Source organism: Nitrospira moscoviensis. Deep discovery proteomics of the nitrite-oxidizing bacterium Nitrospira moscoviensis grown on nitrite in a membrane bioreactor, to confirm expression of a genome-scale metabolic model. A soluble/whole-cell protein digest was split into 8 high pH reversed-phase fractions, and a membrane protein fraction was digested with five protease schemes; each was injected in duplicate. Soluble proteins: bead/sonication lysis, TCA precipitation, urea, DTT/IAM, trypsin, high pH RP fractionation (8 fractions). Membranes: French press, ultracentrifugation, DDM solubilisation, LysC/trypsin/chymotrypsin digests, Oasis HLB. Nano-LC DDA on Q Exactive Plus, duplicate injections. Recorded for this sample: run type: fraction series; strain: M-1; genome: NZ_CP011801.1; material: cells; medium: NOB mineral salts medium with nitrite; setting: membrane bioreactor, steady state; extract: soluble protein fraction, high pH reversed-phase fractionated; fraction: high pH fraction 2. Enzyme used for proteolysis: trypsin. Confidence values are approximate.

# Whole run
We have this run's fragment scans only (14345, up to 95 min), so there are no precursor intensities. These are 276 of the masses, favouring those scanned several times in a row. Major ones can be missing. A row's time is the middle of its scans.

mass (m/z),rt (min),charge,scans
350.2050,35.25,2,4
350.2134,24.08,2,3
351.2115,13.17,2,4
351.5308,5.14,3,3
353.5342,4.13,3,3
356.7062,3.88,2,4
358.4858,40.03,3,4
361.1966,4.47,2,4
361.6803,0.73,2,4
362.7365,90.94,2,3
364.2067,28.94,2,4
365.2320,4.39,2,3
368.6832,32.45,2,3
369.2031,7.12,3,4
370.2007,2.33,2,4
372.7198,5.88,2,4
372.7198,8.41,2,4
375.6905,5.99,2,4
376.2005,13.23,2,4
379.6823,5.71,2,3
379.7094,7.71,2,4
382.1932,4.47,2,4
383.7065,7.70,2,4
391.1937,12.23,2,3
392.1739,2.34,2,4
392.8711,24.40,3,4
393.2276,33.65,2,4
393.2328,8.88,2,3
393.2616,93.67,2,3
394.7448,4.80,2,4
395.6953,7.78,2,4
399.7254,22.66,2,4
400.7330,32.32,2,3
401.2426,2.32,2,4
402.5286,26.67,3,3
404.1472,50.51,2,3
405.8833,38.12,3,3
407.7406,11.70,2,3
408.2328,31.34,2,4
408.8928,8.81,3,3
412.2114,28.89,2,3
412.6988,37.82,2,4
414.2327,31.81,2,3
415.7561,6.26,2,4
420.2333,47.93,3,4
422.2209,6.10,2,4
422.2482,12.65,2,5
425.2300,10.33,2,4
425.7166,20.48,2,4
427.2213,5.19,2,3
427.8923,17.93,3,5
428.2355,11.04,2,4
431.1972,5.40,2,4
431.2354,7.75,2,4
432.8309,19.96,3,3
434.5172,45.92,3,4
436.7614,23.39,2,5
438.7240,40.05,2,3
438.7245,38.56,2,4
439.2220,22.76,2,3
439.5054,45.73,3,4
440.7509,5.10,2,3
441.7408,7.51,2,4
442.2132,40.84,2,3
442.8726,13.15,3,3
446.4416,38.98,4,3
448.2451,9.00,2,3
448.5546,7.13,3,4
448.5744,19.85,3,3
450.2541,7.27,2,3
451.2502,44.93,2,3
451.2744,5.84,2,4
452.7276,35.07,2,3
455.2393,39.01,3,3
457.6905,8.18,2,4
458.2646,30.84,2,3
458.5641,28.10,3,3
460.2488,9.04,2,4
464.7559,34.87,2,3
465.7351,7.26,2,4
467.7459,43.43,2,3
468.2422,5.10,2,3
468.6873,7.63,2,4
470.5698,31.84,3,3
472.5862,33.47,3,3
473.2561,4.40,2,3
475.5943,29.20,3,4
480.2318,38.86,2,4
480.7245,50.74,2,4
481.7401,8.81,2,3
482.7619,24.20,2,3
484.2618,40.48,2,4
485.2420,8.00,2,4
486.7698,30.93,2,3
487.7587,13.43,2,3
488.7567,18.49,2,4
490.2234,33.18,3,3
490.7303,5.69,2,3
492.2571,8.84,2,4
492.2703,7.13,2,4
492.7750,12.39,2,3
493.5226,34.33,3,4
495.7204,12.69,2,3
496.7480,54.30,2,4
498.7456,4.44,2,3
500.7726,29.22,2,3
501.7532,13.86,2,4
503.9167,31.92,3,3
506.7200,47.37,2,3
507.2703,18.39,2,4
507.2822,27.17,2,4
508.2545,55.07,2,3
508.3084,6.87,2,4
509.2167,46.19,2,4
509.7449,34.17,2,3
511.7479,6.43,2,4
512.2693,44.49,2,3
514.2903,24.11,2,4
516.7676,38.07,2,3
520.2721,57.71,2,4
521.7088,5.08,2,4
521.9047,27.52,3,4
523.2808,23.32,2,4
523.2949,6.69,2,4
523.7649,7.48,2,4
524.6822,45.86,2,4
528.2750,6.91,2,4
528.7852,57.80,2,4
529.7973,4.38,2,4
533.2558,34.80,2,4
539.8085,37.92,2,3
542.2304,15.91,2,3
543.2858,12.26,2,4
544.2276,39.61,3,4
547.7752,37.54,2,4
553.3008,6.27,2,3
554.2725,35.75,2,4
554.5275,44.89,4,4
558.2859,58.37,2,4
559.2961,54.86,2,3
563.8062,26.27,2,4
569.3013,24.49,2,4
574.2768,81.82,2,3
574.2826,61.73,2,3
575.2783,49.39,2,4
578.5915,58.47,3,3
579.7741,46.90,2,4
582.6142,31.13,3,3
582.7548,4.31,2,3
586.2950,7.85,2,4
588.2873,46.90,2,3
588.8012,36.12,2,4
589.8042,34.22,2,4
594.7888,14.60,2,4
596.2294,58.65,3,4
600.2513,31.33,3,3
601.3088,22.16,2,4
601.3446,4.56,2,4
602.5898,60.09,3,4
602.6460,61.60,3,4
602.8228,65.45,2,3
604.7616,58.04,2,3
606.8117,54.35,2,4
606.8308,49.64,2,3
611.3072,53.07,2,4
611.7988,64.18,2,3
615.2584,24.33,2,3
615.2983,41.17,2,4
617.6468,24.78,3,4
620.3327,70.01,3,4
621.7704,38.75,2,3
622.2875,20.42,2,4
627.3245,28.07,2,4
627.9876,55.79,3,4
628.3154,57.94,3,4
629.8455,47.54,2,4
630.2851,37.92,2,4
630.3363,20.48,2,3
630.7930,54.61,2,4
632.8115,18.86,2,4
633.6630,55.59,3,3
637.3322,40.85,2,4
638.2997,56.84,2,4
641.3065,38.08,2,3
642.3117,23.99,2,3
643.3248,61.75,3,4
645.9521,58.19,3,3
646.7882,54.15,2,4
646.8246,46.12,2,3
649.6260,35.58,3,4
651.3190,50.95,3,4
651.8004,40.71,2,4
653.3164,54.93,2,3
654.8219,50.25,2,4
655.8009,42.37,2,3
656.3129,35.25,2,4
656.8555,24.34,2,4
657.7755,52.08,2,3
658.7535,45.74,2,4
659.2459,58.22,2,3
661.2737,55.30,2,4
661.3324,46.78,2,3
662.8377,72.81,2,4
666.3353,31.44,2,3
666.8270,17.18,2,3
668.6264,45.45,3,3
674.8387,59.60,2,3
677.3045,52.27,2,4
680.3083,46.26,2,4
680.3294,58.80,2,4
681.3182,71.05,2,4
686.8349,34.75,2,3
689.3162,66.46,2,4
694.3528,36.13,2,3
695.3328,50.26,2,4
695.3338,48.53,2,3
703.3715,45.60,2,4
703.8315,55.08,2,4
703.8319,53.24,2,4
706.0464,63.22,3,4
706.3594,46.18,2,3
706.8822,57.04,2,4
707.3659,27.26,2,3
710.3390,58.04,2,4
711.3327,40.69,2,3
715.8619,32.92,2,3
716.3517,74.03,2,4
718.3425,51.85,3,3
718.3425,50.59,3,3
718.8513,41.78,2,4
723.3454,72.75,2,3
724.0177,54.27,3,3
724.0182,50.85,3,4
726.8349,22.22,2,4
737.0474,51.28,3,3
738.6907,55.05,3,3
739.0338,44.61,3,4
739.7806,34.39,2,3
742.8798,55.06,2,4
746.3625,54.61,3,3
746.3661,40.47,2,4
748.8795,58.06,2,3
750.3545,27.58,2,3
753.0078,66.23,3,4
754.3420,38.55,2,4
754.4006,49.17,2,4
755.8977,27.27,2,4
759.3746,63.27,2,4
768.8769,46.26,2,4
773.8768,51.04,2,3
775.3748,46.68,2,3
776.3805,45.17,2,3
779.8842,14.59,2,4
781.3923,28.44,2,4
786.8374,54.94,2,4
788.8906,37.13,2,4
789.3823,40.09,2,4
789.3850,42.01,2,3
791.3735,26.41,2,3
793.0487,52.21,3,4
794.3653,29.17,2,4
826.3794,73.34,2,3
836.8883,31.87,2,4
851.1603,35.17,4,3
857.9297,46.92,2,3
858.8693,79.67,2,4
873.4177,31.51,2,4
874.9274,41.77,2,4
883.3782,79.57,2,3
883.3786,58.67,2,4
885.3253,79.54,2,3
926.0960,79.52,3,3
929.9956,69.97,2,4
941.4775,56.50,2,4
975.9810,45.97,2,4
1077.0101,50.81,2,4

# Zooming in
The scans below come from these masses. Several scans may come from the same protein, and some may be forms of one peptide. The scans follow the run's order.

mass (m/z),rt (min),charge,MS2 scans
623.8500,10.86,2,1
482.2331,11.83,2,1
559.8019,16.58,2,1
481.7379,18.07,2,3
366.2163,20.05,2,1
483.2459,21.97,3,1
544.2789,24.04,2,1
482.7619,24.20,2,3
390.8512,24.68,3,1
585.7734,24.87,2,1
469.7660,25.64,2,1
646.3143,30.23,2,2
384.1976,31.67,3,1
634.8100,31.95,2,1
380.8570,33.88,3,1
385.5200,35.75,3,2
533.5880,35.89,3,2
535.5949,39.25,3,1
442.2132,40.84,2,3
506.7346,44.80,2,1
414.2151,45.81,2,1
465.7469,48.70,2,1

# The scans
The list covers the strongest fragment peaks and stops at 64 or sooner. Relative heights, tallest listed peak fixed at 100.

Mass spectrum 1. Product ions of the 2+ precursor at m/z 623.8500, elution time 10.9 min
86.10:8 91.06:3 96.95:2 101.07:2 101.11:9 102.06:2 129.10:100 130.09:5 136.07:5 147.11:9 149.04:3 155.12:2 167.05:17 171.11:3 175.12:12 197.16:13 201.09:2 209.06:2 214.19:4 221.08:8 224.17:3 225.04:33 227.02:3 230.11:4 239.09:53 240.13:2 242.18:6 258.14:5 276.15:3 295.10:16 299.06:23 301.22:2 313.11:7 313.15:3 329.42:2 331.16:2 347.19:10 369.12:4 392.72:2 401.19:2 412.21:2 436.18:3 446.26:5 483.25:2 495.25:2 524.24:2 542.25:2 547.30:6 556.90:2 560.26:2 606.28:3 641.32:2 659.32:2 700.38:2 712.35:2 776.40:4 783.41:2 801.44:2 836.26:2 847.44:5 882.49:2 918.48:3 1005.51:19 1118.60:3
Explained peaks: 147.11 y1+; 276.15 y2+; 347.19 y3+; 446.26 y4+; 547.30 y5+; 847.44 y8+; 918.48 y9+; 1005.51 y10+; 1118.60 y11+; 242.18 b2+; 801.44 b8+; 129.10 y1-H2O+; 130.09 y1-NH3+; 258.14 y2-H2O+; 224.17 b2-H2O+; 882.49 b9-H2O+; 101.11 a1+; 214.19 a2+; 301.22 a3+; 230.11 int SAA; 313.15 int TQT-H2O; 331.16 int TQT; 86.10 imm. L/I; 101.07 imm. Q; 102.06 imm. E
Sequence: KISAATQTVAEK
Confidence in the match: confident, 99%
From: Putative Periplasmic chaperone Skp (NITMOv2_1689, A0A0K2GB62)

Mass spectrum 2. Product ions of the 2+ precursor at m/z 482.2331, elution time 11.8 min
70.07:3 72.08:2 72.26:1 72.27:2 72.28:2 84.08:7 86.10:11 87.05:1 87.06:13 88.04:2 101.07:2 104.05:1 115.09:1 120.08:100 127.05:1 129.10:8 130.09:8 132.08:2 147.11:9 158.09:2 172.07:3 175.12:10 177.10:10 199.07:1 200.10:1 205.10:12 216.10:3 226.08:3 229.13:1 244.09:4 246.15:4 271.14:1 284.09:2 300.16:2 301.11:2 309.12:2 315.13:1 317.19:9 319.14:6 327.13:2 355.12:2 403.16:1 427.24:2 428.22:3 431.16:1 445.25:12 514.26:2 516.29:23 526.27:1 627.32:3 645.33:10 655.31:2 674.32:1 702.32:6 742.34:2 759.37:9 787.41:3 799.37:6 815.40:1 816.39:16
Explained peaks: 175.12 y1+; 246.15 y2+; 317.19 y3+; 445.25 y4+; 516.29 y5+; 645.33 y6+; 759.37 y7+; 816.39 y8+; 205.10 b2+; 319.14 b3+; 158.09 y1-NH3+; 229.13 y2-NH3+; 300.16 y3-NH3+; 427.24 y4-H2O+; 428.22 y4-NH3+; 627.32 y6-H2O+; 799.37 y8-NH3+; 431.16 b4-NH3+; 177.10 a2+; 172.07 int GN; 200.10 int AQ; 216.10 int NE-CO; 226.08 int NE-H2O; 244.09 int NE; 271.14 int AQA; 301.11 int GNE; 315.13 int NEA; 87.06 imm. N; 101.07 imm. Q; 120.08 imm. F
Sequence: FGNEAQAAR
Confidence in the match: confident, 99%
From: Uncharacterized protein (NITMOv2_0954, A0A0K2G8V4)

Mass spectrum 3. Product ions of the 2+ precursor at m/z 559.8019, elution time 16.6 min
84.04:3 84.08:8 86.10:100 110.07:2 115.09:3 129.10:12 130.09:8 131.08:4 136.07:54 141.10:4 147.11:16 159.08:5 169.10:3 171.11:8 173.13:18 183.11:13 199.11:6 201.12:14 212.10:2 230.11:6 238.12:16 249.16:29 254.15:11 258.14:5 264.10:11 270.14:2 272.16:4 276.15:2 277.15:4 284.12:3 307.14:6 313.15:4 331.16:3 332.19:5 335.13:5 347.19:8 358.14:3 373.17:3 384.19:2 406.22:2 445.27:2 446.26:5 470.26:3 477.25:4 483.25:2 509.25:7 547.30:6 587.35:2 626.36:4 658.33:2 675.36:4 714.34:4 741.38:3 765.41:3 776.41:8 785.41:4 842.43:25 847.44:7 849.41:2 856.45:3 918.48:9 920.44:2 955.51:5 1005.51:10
Compared with scan 1, this peptide measures about 128.10 Da lighter. Shared peaks include that scan's y1+, y2+, y3+, y4+, y5+, y8+, y9+ and y10+.
Explained peaks: 147.11 y1+; 276.15 y2+; 347.19 y3+; 446.26 y4+; 547.30 y5+; 675.36 y6+; 776.41 y7+; 847.44 y8+; 918.48 y9+; 1005.51 y10+; 201.12 b2+; 272.16 b3+; 129.10 y1-H2O+; 130.09 y1-NH3+; 258.14 y2-H2O+; 658.33 y6-NH3+; 183.11 b2-H2O+; 254.15 b3-H2O+; 173.13 a2+; 131.08 int SA-CO; 159.08 int SA; 171.11 int VA; 212.10 int TQ-H2O; 230.11 int TQ; 313.15 int TQT-H2O; 331.16 int TQT; 84.04 imm. E-H2O; 84.08 imm. K-NH3; 86.10 imm. L/I
Sequence: ISAATQTVAEK
Confidence in the match: confident, 99%
From: Putative Periplasmic chaperone Skp (NITMOv2_1689, A0A0K2GB62)
Probable second peptide in the scan: TPADM(+15.99)AAIGQK, 2+, precursor 559.78. Ions: 199.11 b2+; 270.14 b3+; 332.19 y3+; 445.27 y4+; 587.35 y6+; 849.41 y8+; 920.44 y9+

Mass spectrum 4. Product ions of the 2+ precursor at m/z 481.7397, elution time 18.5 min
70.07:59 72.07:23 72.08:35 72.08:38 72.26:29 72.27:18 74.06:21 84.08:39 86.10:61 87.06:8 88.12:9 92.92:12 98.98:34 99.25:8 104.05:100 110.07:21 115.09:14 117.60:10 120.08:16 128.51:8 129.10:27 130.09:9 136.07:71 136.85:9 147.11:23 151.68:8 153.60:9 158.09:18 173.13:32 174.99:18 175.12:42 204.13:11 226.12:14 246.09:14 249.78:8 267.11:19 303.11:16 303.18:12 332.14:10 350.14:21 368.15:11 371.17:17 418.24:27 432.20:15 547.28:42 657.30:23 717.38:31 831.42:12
Explained peaks: 175.12 y1+; 418.24 y4+; 547.28 y5+; 717.38 y7+; 831.42 y8+; 246.09 b2+; 303.11 b3+; 158.09 y1-NH3+; 74.06 imm. T; 86.10 imm. L/I; 87.06 imm. N; 104.05 imm. M
Sequence: MNGIEATAR
Confidence in the match: confident, 99%
From: histidine kinase (NITMOv2_3271, A0A0K2GFN3)

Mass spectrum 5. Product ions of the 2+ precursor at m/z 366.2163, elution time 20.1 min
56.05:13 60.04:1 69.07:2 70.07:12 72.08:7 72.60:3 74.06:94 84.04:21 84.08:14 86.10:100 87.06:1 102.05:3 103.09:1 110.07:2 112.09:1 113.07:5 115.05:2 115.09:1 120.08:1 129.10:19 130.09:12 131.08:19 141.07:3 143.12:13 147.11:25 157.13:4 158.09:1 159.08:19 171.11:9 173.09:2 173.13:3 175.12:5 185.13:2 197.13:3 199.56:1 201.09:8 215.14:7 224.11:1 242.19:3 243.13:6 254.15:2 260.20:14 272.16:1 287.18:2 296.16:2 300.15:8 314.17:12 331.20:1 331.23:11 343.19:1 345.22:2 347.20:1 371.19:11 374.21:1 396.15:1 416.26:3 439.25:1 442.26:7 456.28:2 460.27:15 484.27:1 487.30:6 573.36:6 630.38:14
Explained peaks: 147.11 y1+; 260.20 y2+; 331.23 y3+; 460.27 y4+; 573.36 y5+; 287.18 y5++; 630.38 y6+; 159.08 b2+; 272.16 b3+; 129.10 y1-H2O+; 130.09 y1-NH3+; 242.19 y2-H2O+; 442.26 y4-H2O+; 141.07 b2-H2O+; 254.15 b3-H2O+; 74.06 a1+; 131.08 a2+; 143.12 int GI-CO; 157.13 int AL-CO; 171.11 int GI; 173.09 int EA-CO; 185.13 int AL; 201.09 int EA; 215.14 int IE-CO; 243.13 int IE; 296.16 int IEA-H2O; 300.15 int GIE; 314.17 int IEA; 371.19 int GIEA; 84.04 imm. E-H2O; 84.08 imm. K-NH3; 86.10 imm. L/I; 102.05 imm. E
Sequence: TGIEALK
Confidence in the match: confident, 99%
From: phosphoserine phosphatase (thrH, A0A0K2GIK2)

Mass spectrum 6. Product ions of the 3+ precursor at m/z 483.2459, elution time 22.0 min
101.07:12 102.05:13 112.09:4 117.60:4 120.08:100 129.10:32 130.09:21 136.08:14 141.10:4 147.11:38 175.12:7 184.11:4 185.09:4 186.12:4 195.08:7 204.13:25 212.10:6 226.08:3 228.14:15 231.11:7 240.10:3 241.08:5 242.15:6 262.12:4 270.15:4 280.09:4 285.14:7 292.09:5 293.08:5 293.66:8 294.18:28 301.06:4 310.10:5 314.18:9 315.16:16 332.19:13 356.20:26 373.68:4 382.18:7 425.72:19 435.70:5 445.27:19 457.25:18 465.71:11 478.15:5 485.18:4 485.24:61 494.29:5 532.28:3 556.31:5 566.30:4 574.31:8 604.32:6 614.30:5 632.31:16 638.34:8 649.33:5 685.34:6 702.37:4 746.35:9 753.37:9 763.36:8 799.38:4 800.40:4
Explained peaks: 147.11 y1+; 204.13 y2+; 332.19 y3+; 445.27 y4+; 574.31 y5+; 702.37 y6+; 228.14 b2+; 356.20 b3+; 485.24 b4+; 632.31 b5+; 746.35 b6+; 373.68 b6++; 129.10 y1-H2O+; 130.09 y1-NH3+; 186.12 y2-H2O+; 314.18 y3-H2O+; 315.16 y3-NH3+; 556.31 y5-H2O+; 685.34 y6-NH3+; 799.38 y7-NH3+; 614.30 b5-H2O+; 457.25 a4+; 604.32 a5+; 242.15 int LQ; 262.12 int FN; 101.07 imm. Q; 102.05 imm. E; 112.09 imm. R-NH3; 120.08 imm. F
Sequence: RAQEFNQELQGK
Confidence in the match: confident, 99%
From: Putative Periplasmic chaperone Skp (NITMOv2_1689, A0A0K2GB62)

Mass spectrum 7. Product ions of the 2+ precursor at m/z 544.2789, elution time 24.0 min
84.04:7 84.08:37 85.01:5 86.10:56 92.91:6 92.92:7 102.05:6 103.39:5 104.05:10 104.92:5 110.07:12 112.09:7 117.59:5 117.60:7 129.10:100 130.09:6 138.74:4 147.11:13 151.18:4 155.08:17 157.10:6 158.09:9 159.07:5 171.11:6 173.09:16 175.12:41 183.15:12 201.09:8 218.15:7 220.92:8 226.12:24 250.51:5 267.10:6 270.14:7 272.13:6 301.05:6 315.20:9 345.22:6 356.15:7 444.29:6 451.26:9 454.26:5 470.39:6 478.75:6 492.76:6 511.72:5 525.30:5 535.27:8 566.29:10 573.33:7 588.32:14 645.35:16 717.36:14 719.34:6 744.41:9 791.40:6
Explained peaks: 175.12 y1+; 451.26 y3+; 588.32 y4+; 717.36 y5+; 201.09 b2+; 272.13 b3+; 158.09 y1-NH3+; 102.05 a1+; 173.09 a2+; 535.27 p-H2O++; 84.04 imm. E-H2O; 86.10 imm. L/I; 110.07 imm. H; 112.09 imm. R-NH3
Sequence: EAAVEHLYR
Confidence in the match: confident, 99%
From: histidine kinase (NITMOv2_3271, A0A0K2GFN3)

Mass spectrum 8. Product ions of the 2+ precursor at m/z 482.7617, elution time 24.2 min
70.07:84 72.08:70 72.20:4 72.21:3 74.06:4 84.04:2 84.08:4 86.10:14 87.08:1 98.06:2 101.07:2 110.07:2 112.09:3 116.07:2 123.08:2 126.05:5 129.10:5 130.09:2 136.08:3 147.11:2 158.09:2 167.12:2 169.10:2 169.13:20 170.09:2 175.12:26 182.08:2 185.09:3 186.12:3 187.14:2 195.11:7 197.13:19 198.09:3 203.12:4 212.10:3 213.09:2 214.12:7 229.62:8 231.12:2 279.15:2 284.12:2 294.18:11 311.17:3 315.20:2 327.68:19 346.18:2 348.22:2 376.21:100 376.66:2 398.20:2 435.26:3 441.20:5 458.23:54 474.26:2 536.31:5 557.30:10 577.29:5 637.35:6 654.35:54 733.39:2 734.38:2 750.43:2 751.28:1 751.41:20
Explained peaks: 175.12 y1+; 458.23 y4+; 557.30 y5+; 279.15 y5++; 654.35 y6+; 327.68 y6++; 751.41 y7+; 376.21 y7++; 214.12 b3+; 311.17 b4+; 158.09 y1-NH3+; 441.20 y4-NH3+; 733.39 y7-H2O+; 734.38 y7-NH3+; 186.12 a3+; 167.12 int PP-CO; 169.10 int PA; 169.13 int VP-CO; 195.11 int PP; 197.13 int VP; 284.12 int PAD; 294.18 int VPP; 577.29 int PPVPAD; 70.07 imm. P; 72.08 imm. V; 112.09 imm. R-NH3
Sequence: GGVPPVPADR
Confidence in the match: confident, 99%
From: Putative pterin-4-alpha-carbinolamine dehydratase (NITMOv2_0037, A0A0K2G692)

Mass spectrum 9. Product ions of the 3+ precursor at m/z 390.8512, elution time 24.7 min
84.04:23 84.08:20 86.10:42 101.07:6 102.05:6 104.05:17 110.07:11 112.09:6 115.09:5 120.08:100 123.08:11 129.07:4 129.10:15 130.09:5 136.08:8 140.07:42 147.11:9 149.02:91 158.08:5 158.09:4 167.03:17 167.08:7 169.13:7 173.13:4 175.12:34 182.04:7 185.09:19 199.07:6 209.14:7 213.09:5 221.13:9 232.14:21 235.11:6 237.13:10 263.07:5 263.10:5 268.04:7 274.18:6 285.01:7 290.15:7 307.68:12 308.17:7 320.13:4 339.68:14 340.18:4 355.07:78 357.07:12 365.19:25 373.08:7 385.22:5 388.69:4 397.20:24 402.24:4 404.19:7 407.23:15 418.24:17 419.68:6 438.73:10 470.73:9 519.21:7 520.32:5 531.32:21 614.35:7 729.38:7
Explained peaks: 175.12 y1+; 290.15 y2+; 418.24 y3+; 531.32 y4+; 339.68 y5++; 397.20 y6++; 470.73 y7++; 158.09 y1-NH3+; 307.68 y5-CH4SO++; 365.19 y6-CH4SO++; 388.69 y6-NH3++; 438.73 y7-CH4SO++; 213.09 b2-H2O+; 102.05 a1+; 84.04 imm. E-H2O; 84.08 imm. K-NH3; 86.10 imm. L/I; 104.05 imm. M; 112.09 imm. R-NH3; 120.08 imm. F
Sequence: ETFDM(+15.99)IKDR
Confidence in the match: confident, 99%
From: Uncharacterized protein (NITMOv2_0954, A0A0K2G8V4)

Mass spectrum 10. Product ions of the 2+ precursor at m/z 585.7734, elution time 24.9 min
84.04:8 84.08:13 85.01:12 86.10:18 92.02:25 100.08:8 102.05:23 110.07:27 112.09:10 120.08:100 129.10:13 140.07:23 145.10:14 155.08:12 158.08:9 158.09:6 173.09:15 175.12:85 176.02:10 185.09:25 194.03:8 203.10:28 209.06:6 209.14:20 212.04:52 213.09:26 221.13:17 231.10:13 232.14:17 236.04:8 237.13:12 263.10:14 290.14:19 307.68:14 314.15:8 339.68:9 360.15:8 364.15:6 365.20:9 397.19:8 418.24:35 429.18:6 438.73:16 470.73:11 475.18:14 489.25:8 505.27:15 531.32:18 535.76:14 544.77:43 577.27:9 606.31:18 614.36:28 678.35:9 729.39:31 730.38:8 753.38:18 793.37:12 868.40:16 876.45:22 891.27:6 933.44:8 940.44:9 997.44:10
The same neutral mass as scan 9, in a different charge state and at about the same time. Recurring here: scan 9's y1+, y2+, y3+, y4+, y5++, y6++ and y7++.
Explained peaks: 175.12 y1+; 290.14 y2+; 418.24 y3+; 531.32 y4+; 678.35 y5+; 339.68 y5++; 793.37 y6+; 397.19 y6++; 940.44 y7+; 470.73 y7++; 231.10 b2+; 158.09 y1-NH3+; 614.36 y5-CH4SO+; 307.68 y5-CH4SO++; 365.20 y6-CH4SO++; 876.45 y7-CH4SO+; 438.73 y7-CH4SO++; 213.09 b2-H2O+; 360.15 b3-H2O+; 475.18 b4-H2O+; 102.05 a1+; 203.10 a2+; 364.15 int TFD; 84.04 imm. E-H2O; 84.08 imm. K-NH3; 86.10 imm. L/I; 112.09 imm. R-NH3; 120.08 imm. F
Sequence: ETFDM(+15.99)IKDR
Confidence in the match: confident, 99%
From: Uncharacterized protein (NITMOv2_0954, A0A0K2G8V4)

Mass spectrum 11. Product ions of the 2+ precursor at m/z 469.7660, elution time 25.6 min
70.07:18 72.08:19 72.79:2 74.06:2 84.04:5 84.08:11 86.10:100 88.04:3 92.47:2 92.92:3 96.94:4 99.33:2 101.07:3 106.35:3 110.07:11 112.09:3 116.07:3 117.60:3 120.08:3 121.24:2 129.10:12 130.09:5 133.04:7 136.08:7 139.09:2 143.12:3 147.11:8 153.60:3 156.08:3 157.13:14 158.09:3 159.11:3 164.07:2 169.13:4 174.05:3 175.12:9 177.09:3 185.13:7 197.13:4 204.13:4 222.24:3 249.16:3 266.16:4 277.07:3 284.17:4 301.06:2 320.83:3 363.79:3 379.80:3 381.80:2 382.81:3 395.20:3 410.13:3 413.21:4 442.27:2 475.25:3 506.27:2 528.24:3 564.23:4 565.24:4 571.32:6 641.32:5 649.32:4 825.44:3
Explained peaks: 147.11 y1+; 284.17 y2+; 413.21 y3+; 528.24 y4+; 641.32 y5+; 825.44 y7+; 185.13 b2+; 129.10 y1-H2O+; 130.09 y1-NH3+; 266.16 y2-H2O+; 395.20 y3-H2O+; 157.13 a2+; 84.04 imm. E-H2O; 84.08 imm. K-NH3; 86.10 imm. L/I; 88.04 imm. D; 110.07 imm. H
Sequence: LAILDEHK
Confidence in the match: confident, 99%
From: phosphoserine phosphatase (thrH, A0A0K2GIK2)

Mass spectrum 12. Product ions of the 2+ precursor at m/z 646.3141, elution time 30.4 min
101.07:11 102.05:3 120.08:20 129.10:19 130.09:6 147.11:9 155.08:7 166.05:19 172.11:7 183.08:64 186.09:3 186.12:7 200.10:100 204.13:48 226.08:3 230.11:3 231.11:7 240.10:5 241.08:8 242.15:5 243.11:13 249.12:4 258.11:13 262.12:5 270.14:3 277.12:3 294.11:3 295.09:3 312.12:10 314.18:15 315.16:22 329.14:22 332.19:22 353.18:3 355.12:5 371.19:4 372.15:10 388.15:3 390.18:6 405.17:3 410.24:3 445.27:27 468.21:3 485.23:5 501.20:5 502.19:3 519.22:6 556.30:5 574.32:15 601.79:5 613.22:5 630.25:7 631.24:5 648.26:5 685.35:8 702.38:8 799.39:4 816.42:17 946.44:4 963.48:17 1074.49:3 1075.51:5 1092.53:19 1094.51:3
Relative to scan 6, the neutral mass is about 156.10 Da lighter. Shared peaks include that scan's y1+, y2+, y3+, y4+, y5+ and y6+. Shifted by that mass: that scan's b3+ to 200.10 (b2+ here), b4+ to 329.14 (b3+ here).
Explained peaks: 147.11 y1+; 204.13 y2+; 332.19 y3+; 445.27 y4+; 574.32 y5+; 702.38 y6+; 816.42 y7+; 963.48 y8+; 1092.53 y9+; 200.10 b2+; 329.14 b3+; 129.10 y1-H2O+; 130.09 y1-NH3+; 186.12 y2-H2O+; 314.18 y3-H2O+; 315.16 y3-NH3+; 556.30 y5-H2O+; 685.35 y6-NH3+; 799.39 y7-NH3+; 1075.51 y9-NH3+; 601.79 y10-H2O++; 183.08 b2-NH3+; 312.12 b3-NH3+; 172.11 a2+; 186.09 int QG; 230.11 int QE-CO; 240.10 int QE-H2O; 242.15 int LQ; 243.11 int NQ; 249.12 int EF-CO; 258.11 int QE; 262.12 int FN; 277.12 int EF; 353.18 int QEL-H2O; 371.19 int QEL; 372.15 int NQE; 390.18 int FNQ; 405.17 int QEF; 485.23 int NQEL; 519.22 int QEFN; 101.07 imm. Q; 102.05 imm. E; 120.08 imm. F
Sequence: AQEFNQELQGK
Confidence in the match: confident, 99%
From: Putative Periplasmic chaperone Skp (NITMOv2_1689, A0A0K2GB62)

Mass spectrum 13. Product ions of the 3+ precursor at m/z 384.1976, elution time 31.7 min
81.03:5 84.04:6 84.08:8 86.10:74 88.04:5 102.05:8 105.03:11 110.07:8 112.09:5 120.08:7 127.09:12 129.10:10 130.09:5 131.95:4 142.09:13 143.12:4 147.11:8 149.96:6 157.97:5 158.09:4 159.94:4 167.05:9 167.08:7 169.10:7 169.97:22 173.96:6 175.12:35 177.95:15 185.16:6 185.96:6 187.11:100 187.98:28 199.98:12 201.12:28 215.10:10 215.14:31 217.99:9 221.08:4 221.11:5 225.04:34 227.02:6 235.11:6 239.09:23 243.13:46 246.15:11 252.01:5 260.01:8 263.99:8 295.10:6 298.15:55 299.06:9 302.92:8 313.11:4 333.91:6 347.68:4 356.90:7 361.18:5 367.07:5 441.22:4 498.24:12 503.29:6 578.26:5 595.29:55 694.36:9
Explained peaks: 175.12 y1+; 441.22 y3+; 221.11 y3++; 498.24 y4+; 595.29 y5+; 298.15 y5++; 694.36 y6+; 347.68 y6++; 215.10 b2+; 158.09 y1-NH3+; 578.26 y5-NH3+; 88.04 a1+; 187.11 a2+; 215.14 int LE-CO; 243.13 int LE; 84.04 imm. E-H2O; 86.10 imm. L/I; 102.05 imm. E; 110.07 imm. H; 112.09 imm. R-NH3
Sequence: DVLEVPGHER
Confidence in the match: confident, 99%
From: Uncharacterized protein (NITMOv2_1129, A0A0K2G9E6)

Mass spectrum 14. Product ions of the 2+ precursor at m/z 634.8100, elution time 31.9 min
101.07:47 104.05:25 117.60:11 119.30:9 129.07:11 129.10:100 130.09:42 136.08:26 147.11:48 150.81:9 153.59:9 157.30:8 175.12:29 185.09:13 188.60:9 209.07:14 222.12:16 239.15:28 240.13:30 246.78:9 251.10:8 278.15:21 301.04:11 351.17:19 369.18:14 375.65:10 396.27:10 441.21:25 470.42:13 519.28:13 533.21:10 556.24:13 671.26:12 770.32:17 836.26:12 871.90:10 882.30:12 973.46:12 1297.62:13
Explained peaks: 147.11 y1+; 278.15 y2+; 441.21 y3+; 556.24 y4+; 671.26 y5+; 770.32 y6+; 129.10 y1-H2O+; 130.09 y1-NH3+; 239.15 b2-H2O+; 240.13 b2-NH3+; 369.18 b3-NH3+; 973.46 b8-H2O+; 101.07 a1+; 104.05 imm. M; 136.08 imm. Y
Sequence: QKELVDDYMK
Confidence in the match: confident, 99%
From: Putative Periplasmic chaperone Skp (NITMOv2_1689, A0A0K2GB62)

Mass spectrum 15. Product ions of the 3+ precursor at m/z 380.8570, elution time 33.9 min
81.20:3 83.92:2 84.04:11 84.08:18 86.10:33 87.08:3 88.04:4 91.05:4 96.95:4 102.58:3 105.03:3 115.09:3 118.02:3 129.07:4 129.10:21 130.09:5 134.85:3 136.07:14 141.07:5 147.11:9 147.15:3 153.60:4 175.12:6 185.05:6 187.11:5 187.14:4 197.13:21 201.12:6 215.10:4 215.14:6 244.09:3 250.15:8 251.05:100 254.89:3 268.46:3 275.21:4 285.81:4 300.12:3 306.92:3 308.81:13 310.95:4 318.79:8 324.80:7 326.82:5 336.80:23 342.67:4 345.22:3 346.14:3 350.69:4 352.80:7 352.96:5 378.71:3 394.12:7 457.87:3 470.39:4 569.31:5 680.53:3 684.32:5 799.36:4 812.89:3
Explained peaks: 147.11 y1+; 275.21 y2+; 569.31 y4+; 684.32 y5+; 342.67 y5++; 799.36 y6+; 129.10 y1-H2O+; 130.09 y1-NH3+; 215.14 a2+; 84.04 imm. E-H2O; 84.08 imm. K-NH3; 86.10 imm. L/I; 88.04 imm. D; 136.07 imm. Y
Sequence: ELVDDYMKK
Confidence in the match: confident, 98%
From: Putative Periplasmic chaperone Skp (NITMOv2_1689, A0A0K2GB62)

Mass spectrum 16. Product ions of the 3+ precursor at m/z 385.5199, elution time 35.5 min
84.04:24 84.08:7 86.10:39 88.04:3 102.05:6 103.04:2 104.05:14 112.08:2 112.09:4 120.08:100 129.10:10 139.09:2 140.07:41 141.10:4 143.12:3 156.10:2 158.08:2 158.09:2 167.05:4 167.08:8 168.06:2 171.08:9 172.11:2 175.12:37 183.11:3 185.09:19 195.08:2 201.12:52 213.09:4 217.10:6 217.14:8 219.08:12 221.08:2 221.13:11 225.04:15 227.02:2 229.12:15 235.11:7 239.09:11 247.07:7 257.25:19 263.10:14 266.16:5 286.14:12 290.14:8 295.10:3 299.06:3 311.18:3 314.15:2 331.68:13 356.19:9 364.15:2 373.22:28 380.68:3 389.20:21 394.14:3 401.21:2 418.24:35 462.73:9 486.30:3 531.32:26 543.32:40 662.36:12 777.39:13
Relative to scan 9, the neutral mass is about 15.99 Da lighter. The peaks in common include scan 9's y1+, y2+, y3+ and y4+. Moved by the same mass, divided by the ion's charge: that scan's y5++ to 331.68, y6++ to 389.20, y7++ to 462.73.
Explained peaks: 175.12 y1+; 290.14 y2+; 418.24 y3+; 531.32 y4+; 266.16 y4++; 662.36 y5+; 331.68 y5++; 777.39 y6+; 389.20 y6++; 462.73 y7++; 158.09 y1-NH3+; 401.21 y3-NH3+; 380.68 y6-NH3++; 213.09 b2-H2O+; 102.05 a1+; 219.08 int DM-CO; 235.11 int FD-CO; 247.07 int DM; 263.10 int FD; 364.15 int TFD; 394.14 int FDM; 84.04 imm. E-H2O; 84.08 imm. K-NH3; 86.10 imm. L/I; 88.04 imm. D; 104.05 imm. M; 112.09 imm. R-NH3; 120.08 imm. F
Sequence: ETFDMIKDR
Confidence in the match: confident, 99%
From: Uncharacterized protein (NITMOv2_0954, A0A0K2G8V4)

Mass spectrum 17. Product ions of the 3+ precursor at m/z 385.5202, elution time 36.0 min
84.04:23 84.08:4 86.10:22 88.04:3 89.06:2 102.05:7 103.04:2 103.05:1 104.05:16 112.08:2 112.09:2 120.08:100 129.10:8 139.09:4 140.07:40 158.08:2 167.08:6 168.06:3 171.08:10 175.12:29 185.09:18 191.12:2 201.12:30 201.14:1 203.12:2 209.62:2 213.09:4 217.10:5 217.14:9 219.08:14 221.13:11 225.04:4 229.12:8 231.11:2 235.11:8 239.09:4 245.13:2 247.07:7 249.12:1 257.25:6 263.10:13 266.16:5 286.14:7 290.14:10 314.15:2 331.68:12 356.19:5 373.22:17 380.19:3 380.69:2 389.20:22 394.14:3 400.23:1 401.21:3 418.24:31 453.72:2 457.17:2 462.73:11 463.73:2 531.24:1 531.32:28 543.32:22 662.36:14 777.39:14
Same precursor as scan 16 and at about the same time. Shared peaks include that scan's y3+, y4+, y4++, y5+, y5++, y6+, y6++ and y7++.
Explained peaks: 175.12 y1+; 290.14 y2+; 418.24 y3+; 209.62 y3++; 531.32 y4+; 266.16 y4++; 662.36 y5+; 331.68 y5++; 777.39 y6+; 389.20 y6++; 462.73 y7++; 400.23 y3-H2O+; 401.21 y3-NH3+; 380.19 y6-H2O++; 380.69 y6-NH3++; 453.72 y7-H2O++; 213.09 b2-H2O+; 102.05 a1+; 217.14 int MI-CO; 219.08 int DM-CO; 221.13 int TF-CO; 231.11 int TF-H2O; 235.11 int FD-CO; 245.13 int MI; 247.07 int DM; 249.12 int TF; 263.10 int FD; 394.14 int FDM; 84.04 imm. E-H2O; 84.08 imm. K-NH3; 86.10 imm. L/I; 88.04 imm. D; 104.05 imm. M; 112.09 imm. R-NH3; 120.08 imm. F
Sequence: ETFDMIKDR
Confidence in the match: confident, 99%
From: Uncharacterized protein (NITMOv2_0954, A0A0K2G8V4)

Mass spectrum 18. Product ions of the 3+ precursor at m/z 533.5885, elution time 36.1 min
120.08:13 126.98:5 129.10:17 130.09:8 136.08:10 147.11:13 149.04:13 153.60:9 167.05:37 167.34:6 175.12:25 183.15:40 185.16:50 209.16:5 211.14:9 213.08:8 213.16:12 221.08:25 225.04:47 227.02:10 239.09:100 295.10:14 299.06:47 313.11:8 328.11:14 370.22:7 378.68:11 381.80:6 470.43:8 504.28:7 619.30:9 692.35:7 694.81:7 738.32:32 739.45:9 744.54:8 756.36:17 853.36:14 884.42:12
Explained peaks: 175.12 y1+; 504.28 y4+; 619.30 y5+; 756.36 y6+; 378.68 y6++; 884.42 y7+; 694.81 y11++; 211.14 b2+; 183.15 a2+; 120.08 imm. F
Sequence: PIENNFQHDELSR
Confidence in the match: confident, 99%
From: Uncharacterized protein (NITMOv2_4505, A0A0K2GJ28)

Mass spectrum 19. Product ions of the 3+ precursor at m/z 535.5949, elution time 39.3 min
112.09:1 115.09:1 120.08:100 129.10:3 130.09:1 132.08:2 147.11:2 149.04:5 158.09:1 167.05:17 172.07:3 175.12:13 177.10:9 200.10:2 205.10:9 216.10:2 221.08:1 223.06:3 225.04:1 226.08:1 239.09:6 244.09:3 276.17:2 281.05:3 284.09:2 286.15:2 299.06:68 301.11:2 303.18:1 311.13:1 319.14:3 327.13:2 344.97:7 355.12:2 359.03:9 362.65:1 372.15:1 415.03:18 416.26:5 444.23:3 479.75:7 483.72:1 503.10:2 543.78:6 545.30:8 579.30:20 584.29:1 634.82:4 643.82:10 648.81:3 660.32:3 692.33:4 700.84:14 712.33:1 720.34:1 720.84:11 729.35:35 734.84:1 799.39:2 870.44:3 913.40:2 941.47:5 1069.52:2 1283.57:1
Against scan 2, the neutral mass is about 641.31 Da heavier. Recurring here: scan 2's b2+, b3+ and y1+.
Explained peaks: 175.12 y1+; 303.18 y2+; 416.26 y3+; 545.30 y4+; 660.32 y5+; 444.23 y7++; 479.75 y8++; 543.78 y9++; 579.30 y10++; 643.82 y11++; 700.84 y12++; 729.35 y13++; 205.10 b2+; 319.14 b3+; 158.09 y1-NH3+; 286.15 y2-NH3+; 870.44 y7-NH3+; 941.47 y8-NH3+; 634.82 y11-H2O++; 692.33 y12-NH3++; 720.34 y13-H2O++; 720.84 y13-NH3++; 177.10 a2+; 172.07 int GN; 200.10 int AQ; 216.10 int NE-CO; 226.08 int NE-H2O; 244.09 int NE; 301.11 int GNE; 372.15 int GNEA; 112.09 imm. R-NH3; 120.08 imm. F
Sequence: FGNEAQAARDELQR
Confidence in the match: confident, 99%
From: Uncharacterized protein (NITMOv2_0954, A0A0K2G8V4)

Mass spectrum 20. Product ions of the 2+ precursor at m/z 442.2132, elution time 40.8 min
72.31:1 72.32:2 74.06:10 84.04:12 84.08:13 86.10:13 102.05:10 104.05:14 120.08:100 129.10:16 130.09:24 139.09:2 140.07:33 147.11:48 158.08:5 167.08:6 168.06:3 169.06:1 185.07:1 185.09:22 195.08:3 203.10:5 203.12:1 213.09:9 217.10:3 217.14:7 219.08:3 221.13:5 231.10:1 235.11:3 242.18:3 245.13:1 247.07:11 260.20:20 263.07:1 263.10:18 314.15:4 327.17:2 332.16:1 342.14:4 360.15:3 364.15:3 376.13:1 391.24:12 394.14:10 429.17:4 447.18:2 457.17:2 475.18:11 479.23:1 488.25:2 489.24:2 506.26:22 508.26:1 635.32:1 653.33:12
Against scan 16, the neutral mass is about 271.13 Da lighter. Moved by the same mass, divided by the ion's charge: scan 16's y3+ to 147.11 (y1+ here), y4+ to 260.20 (y2+ here), y5+ to 391.24 (y3+ here), y6+ to 506.26 (y4+ here), y7++ to 327.17 (y5++ here).
Explained peaks: 147.11 y1+; 260.20 y2+; 391.24 y3+; 506.26 y4+; 653.33 y5+; 327.17 y5++; 231.10 b2+; 129.10 y1-H2O+; 130.09 y1-NH3+; 242.18 y2-H2O+; 488.25 y4-H2O+; 489.24 y4-NH3+; 635.32 y5-H2O+; 213.09 b2-H2O+; 360.15 b3-H2O+; 475.18 b4-H2O+; 102.05 a1+; 203.10 a2+; 217.14 int MI-CO; 219.08 int DM-CO; 235.11 int FD-CO; 245.13 int MI; 247.07 int DM; 263.10 int FD; 364.15 int TFD; 394.14 int FDM; 74.06 imm. T; 84.04 imm. E-H2O; 84.08 imm. K-NH3; 86.10 imm. L/I; 104.05 imm. M; 120.08 imm. F
Sequence: ETFDMIK
Confidence in the match: confident, 99%
From: Uncharacterized protein (NITMOv2_0954, A0A0K2G8V4)

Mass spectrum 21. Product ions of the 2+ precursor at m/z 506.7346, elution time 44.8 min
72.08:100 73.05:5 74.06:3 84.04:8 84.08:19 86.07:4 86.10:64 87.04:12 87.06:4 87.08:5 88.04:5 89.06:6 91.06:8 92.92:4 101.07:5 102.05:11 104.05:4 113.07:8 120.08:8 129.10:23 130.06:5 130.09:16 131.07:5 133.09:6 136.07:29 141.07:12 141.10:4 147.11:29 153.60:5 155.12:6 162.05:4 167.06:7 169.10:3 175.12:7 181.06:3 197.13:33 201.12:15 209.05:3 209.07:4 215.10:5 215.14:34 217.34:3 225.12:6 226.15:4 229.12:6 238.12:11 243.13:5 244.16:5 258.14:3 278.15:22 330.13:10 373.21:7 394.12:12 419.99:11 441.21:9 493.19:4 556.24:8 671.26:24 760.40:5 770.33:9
Relative to scan 15, the neutral mass is about 128.09 Da lighter. The peaks in common include scan 15's y1+. Shifted by that mass: scan 15's y4+ to 441.21 (y3+ here), y5+ to 556.24 (y4+ here), y6+ to 671.26 (y5+ here).
Explained peaks: 147.11 y1+; 278.15 y2+; 441.21 y3+; 556.24 y4+; 671.26 y5+; 770.33 y6+; 243.13 b2+; 129.10 y1-H2O+; 130.09 y1-NH3+; 225.12 b2-H2O+; 102.05 a1+; 215.14 a2+; 215.10 int VD; 330.13 int VDD; 394.12 int DDY; 72.08 imm. V; 84.04 imm. E-H2O; 84.08 imm. K-NH3; 86.10 imm. L/I; 88.04 imm. D; 104.05 imm. M; 136.07 imm. Y
Sequence: ELVDDYMK
Confidence in the match: confident, 99%
From: Putative Periplasmic chaperone Skp (NITMOv2_1689, A0A0K2GB62)

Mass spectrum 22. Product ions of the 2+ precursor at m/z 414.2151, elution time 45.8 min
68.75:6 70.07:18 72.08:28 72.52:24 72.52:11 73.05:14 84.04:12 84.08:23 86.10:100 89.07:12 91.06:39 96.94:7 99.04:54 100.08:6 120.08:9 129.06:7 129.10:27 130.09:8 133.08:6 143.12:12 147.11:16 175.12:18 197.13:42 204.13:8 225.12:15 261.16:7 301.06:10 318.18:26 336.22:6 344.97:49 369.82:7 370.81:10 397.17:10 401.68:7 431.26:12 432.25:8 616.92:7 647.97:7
Explained peaks: 147.11 y1+; 204.13 y2+; 261.16 y3+; 318.18 y4+; 431.26 y5+; 225.12 b2+; 397.17 b4+; 129.10 y1-H2O+; 130.09 y1-NH3+; 84.04 a1+; 197.13 a2+; 84.08 imm. K-NH3; 86.10 imm. L/I
Sequence: (-17.03)-QLGDLGGGK
Confidence in the match: confident, 99%
From: Uncharacterized protein (NITMOv2_0666, A0A0K2G911)

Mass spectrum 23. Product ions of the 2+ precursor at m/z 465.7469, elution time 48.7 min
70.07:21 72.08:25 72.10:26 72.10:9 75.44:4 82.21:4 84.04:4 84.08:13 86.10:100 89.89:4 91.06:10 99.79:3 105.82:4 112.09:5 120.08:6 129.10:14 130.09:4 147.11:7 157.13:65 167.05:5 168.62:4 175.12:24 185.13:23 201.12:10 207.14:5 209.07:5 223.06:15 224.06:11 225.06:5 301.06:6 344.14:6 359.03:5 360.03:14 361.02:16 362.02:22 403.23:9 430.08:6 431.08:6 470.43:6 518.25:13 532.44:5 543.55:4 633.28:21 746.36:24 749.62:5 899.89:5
Explained peaks: 175.12 y1+; 403.23 y3+; 518.25 y4+; 633.28 y5+; 746.36 y6+; 185.13 b2+; 157.13 a2+; 344.14 int LDD; 86.10 imm. L/I; 112.09 imm. R-NH3
Sequence: ALLDDIDR
Confidence in the match: confident, 99%
From: histidine kinase (NITMOv2_3271, A0A0K2GFN3)

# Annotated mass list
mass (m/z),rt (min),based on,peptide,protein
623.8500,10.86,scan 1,KISAATQTVAEK,Putative Periplasmic chaperone Skp (A0A0K2GB62)
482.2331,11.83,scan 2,FGNEAQAAR,Uncharacterized protein (A0A0K2G8V4)
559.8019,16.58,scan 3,ISAATQTVAEK,Putative Periplasmic chaperone Skp (A0A0K2GB62)
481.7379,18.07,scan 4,MNGIEATAR,histidine kinase (A0A0K2GFN3)
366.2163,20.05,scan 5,TGIEALK,thrH
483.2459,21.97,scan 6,RAQEFNQELQGK,Putative Periplasmic chaperone Skp (A0A0K2GB62)
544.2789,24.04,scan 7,EAAVEHLYR,histidine kinase (A0A0K2GFN3)
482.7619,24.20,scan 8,GGVPPVPADR,Putative pterin-4-alpha-carbinolamine dehydratase (A0A0K2G692)
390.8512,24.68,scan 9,ETFDM(+15.99)IKDR,Uncharacterized protein (A0A0K2G8V4)
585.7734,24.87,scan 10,ETFDM(+15.99)IKDR,Uncharacterized protein (A0A0K2G8V4)
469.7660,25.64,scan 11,LAILDEHK,thrH
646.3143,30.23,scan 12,AQEFNQELQGK,Putative Periplasmic chaperone Skp (A0A0K2GB62)
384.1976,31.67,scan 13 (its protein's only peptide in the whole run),DVLEVPGHER,Uncharacterized protein (A0A0K2G9E6) (rests on one peptide)
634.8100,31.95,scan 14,QKELVDDYMK,Putative Periplasmic chaperone Skp (A0A0K2GB62)
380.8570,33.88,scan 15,ELVDDYMKK,Putative Periplasmic chaperone Skp (A0A0K2GB62)
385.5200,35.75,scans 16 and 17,ETFDMIKDR,Uncharacterized protein (A0A0K2G8V4)
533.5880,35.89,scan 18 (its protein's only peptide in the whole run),PIENNFQHDELSR,Uncharacterized protein (A0A0K2GJ28) (rests on one peptide)
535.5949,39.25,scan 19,FGNEAQAARDELQR,Uncharacterized protein (A0A0K2G8V4)
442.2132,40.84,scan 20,ETFDMIK,Uncharacterized protein (A0A0K2G8V4)
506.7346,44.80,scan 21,ELVDDYMK,Putative Periplasmic chaperone Skp (A0A0K2GB62)
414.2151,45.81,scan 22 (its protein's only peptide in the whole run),(-17.03)-QLGDLGGGK,Uncharacterized protein (A0A0K2G911) (rests on one peptide)
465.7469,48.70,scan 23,ALLDDIDR,histidine kinase (A0A0K2GFN3)

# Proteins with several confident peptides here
- Scans 1, 3, 6, 12, 14, 15 and 21: 7 peptides of Putative Periplasmic chaperone Skp (NITMOv2_1689, A0A0K2GB62). These scans cover residues 109-142 of its 182 residues.
- Scans 2, 9, 10, 16, 17, 19 and 20: 4 peptides of Uncharacterized protein (NITMOv2_0954, A0A0K2G8V4). These scans cover residues 63-76 and 216-224 of its 229 residues.
- Scans 4, 7 and 23: 3 peptides of histidine kinase (NITMOv2_3271, A0A0K2GFN3). These scans cover residues 1075-1082, 1560-1568 and 1605-1613 of its 1622 residues.
- Scans 5 and 11: 2 peptides of phosphoserine phosphatase (thrH, A0A0K2GIK2). These scans cover residues 27-33 and 50-57 of its 205 residues.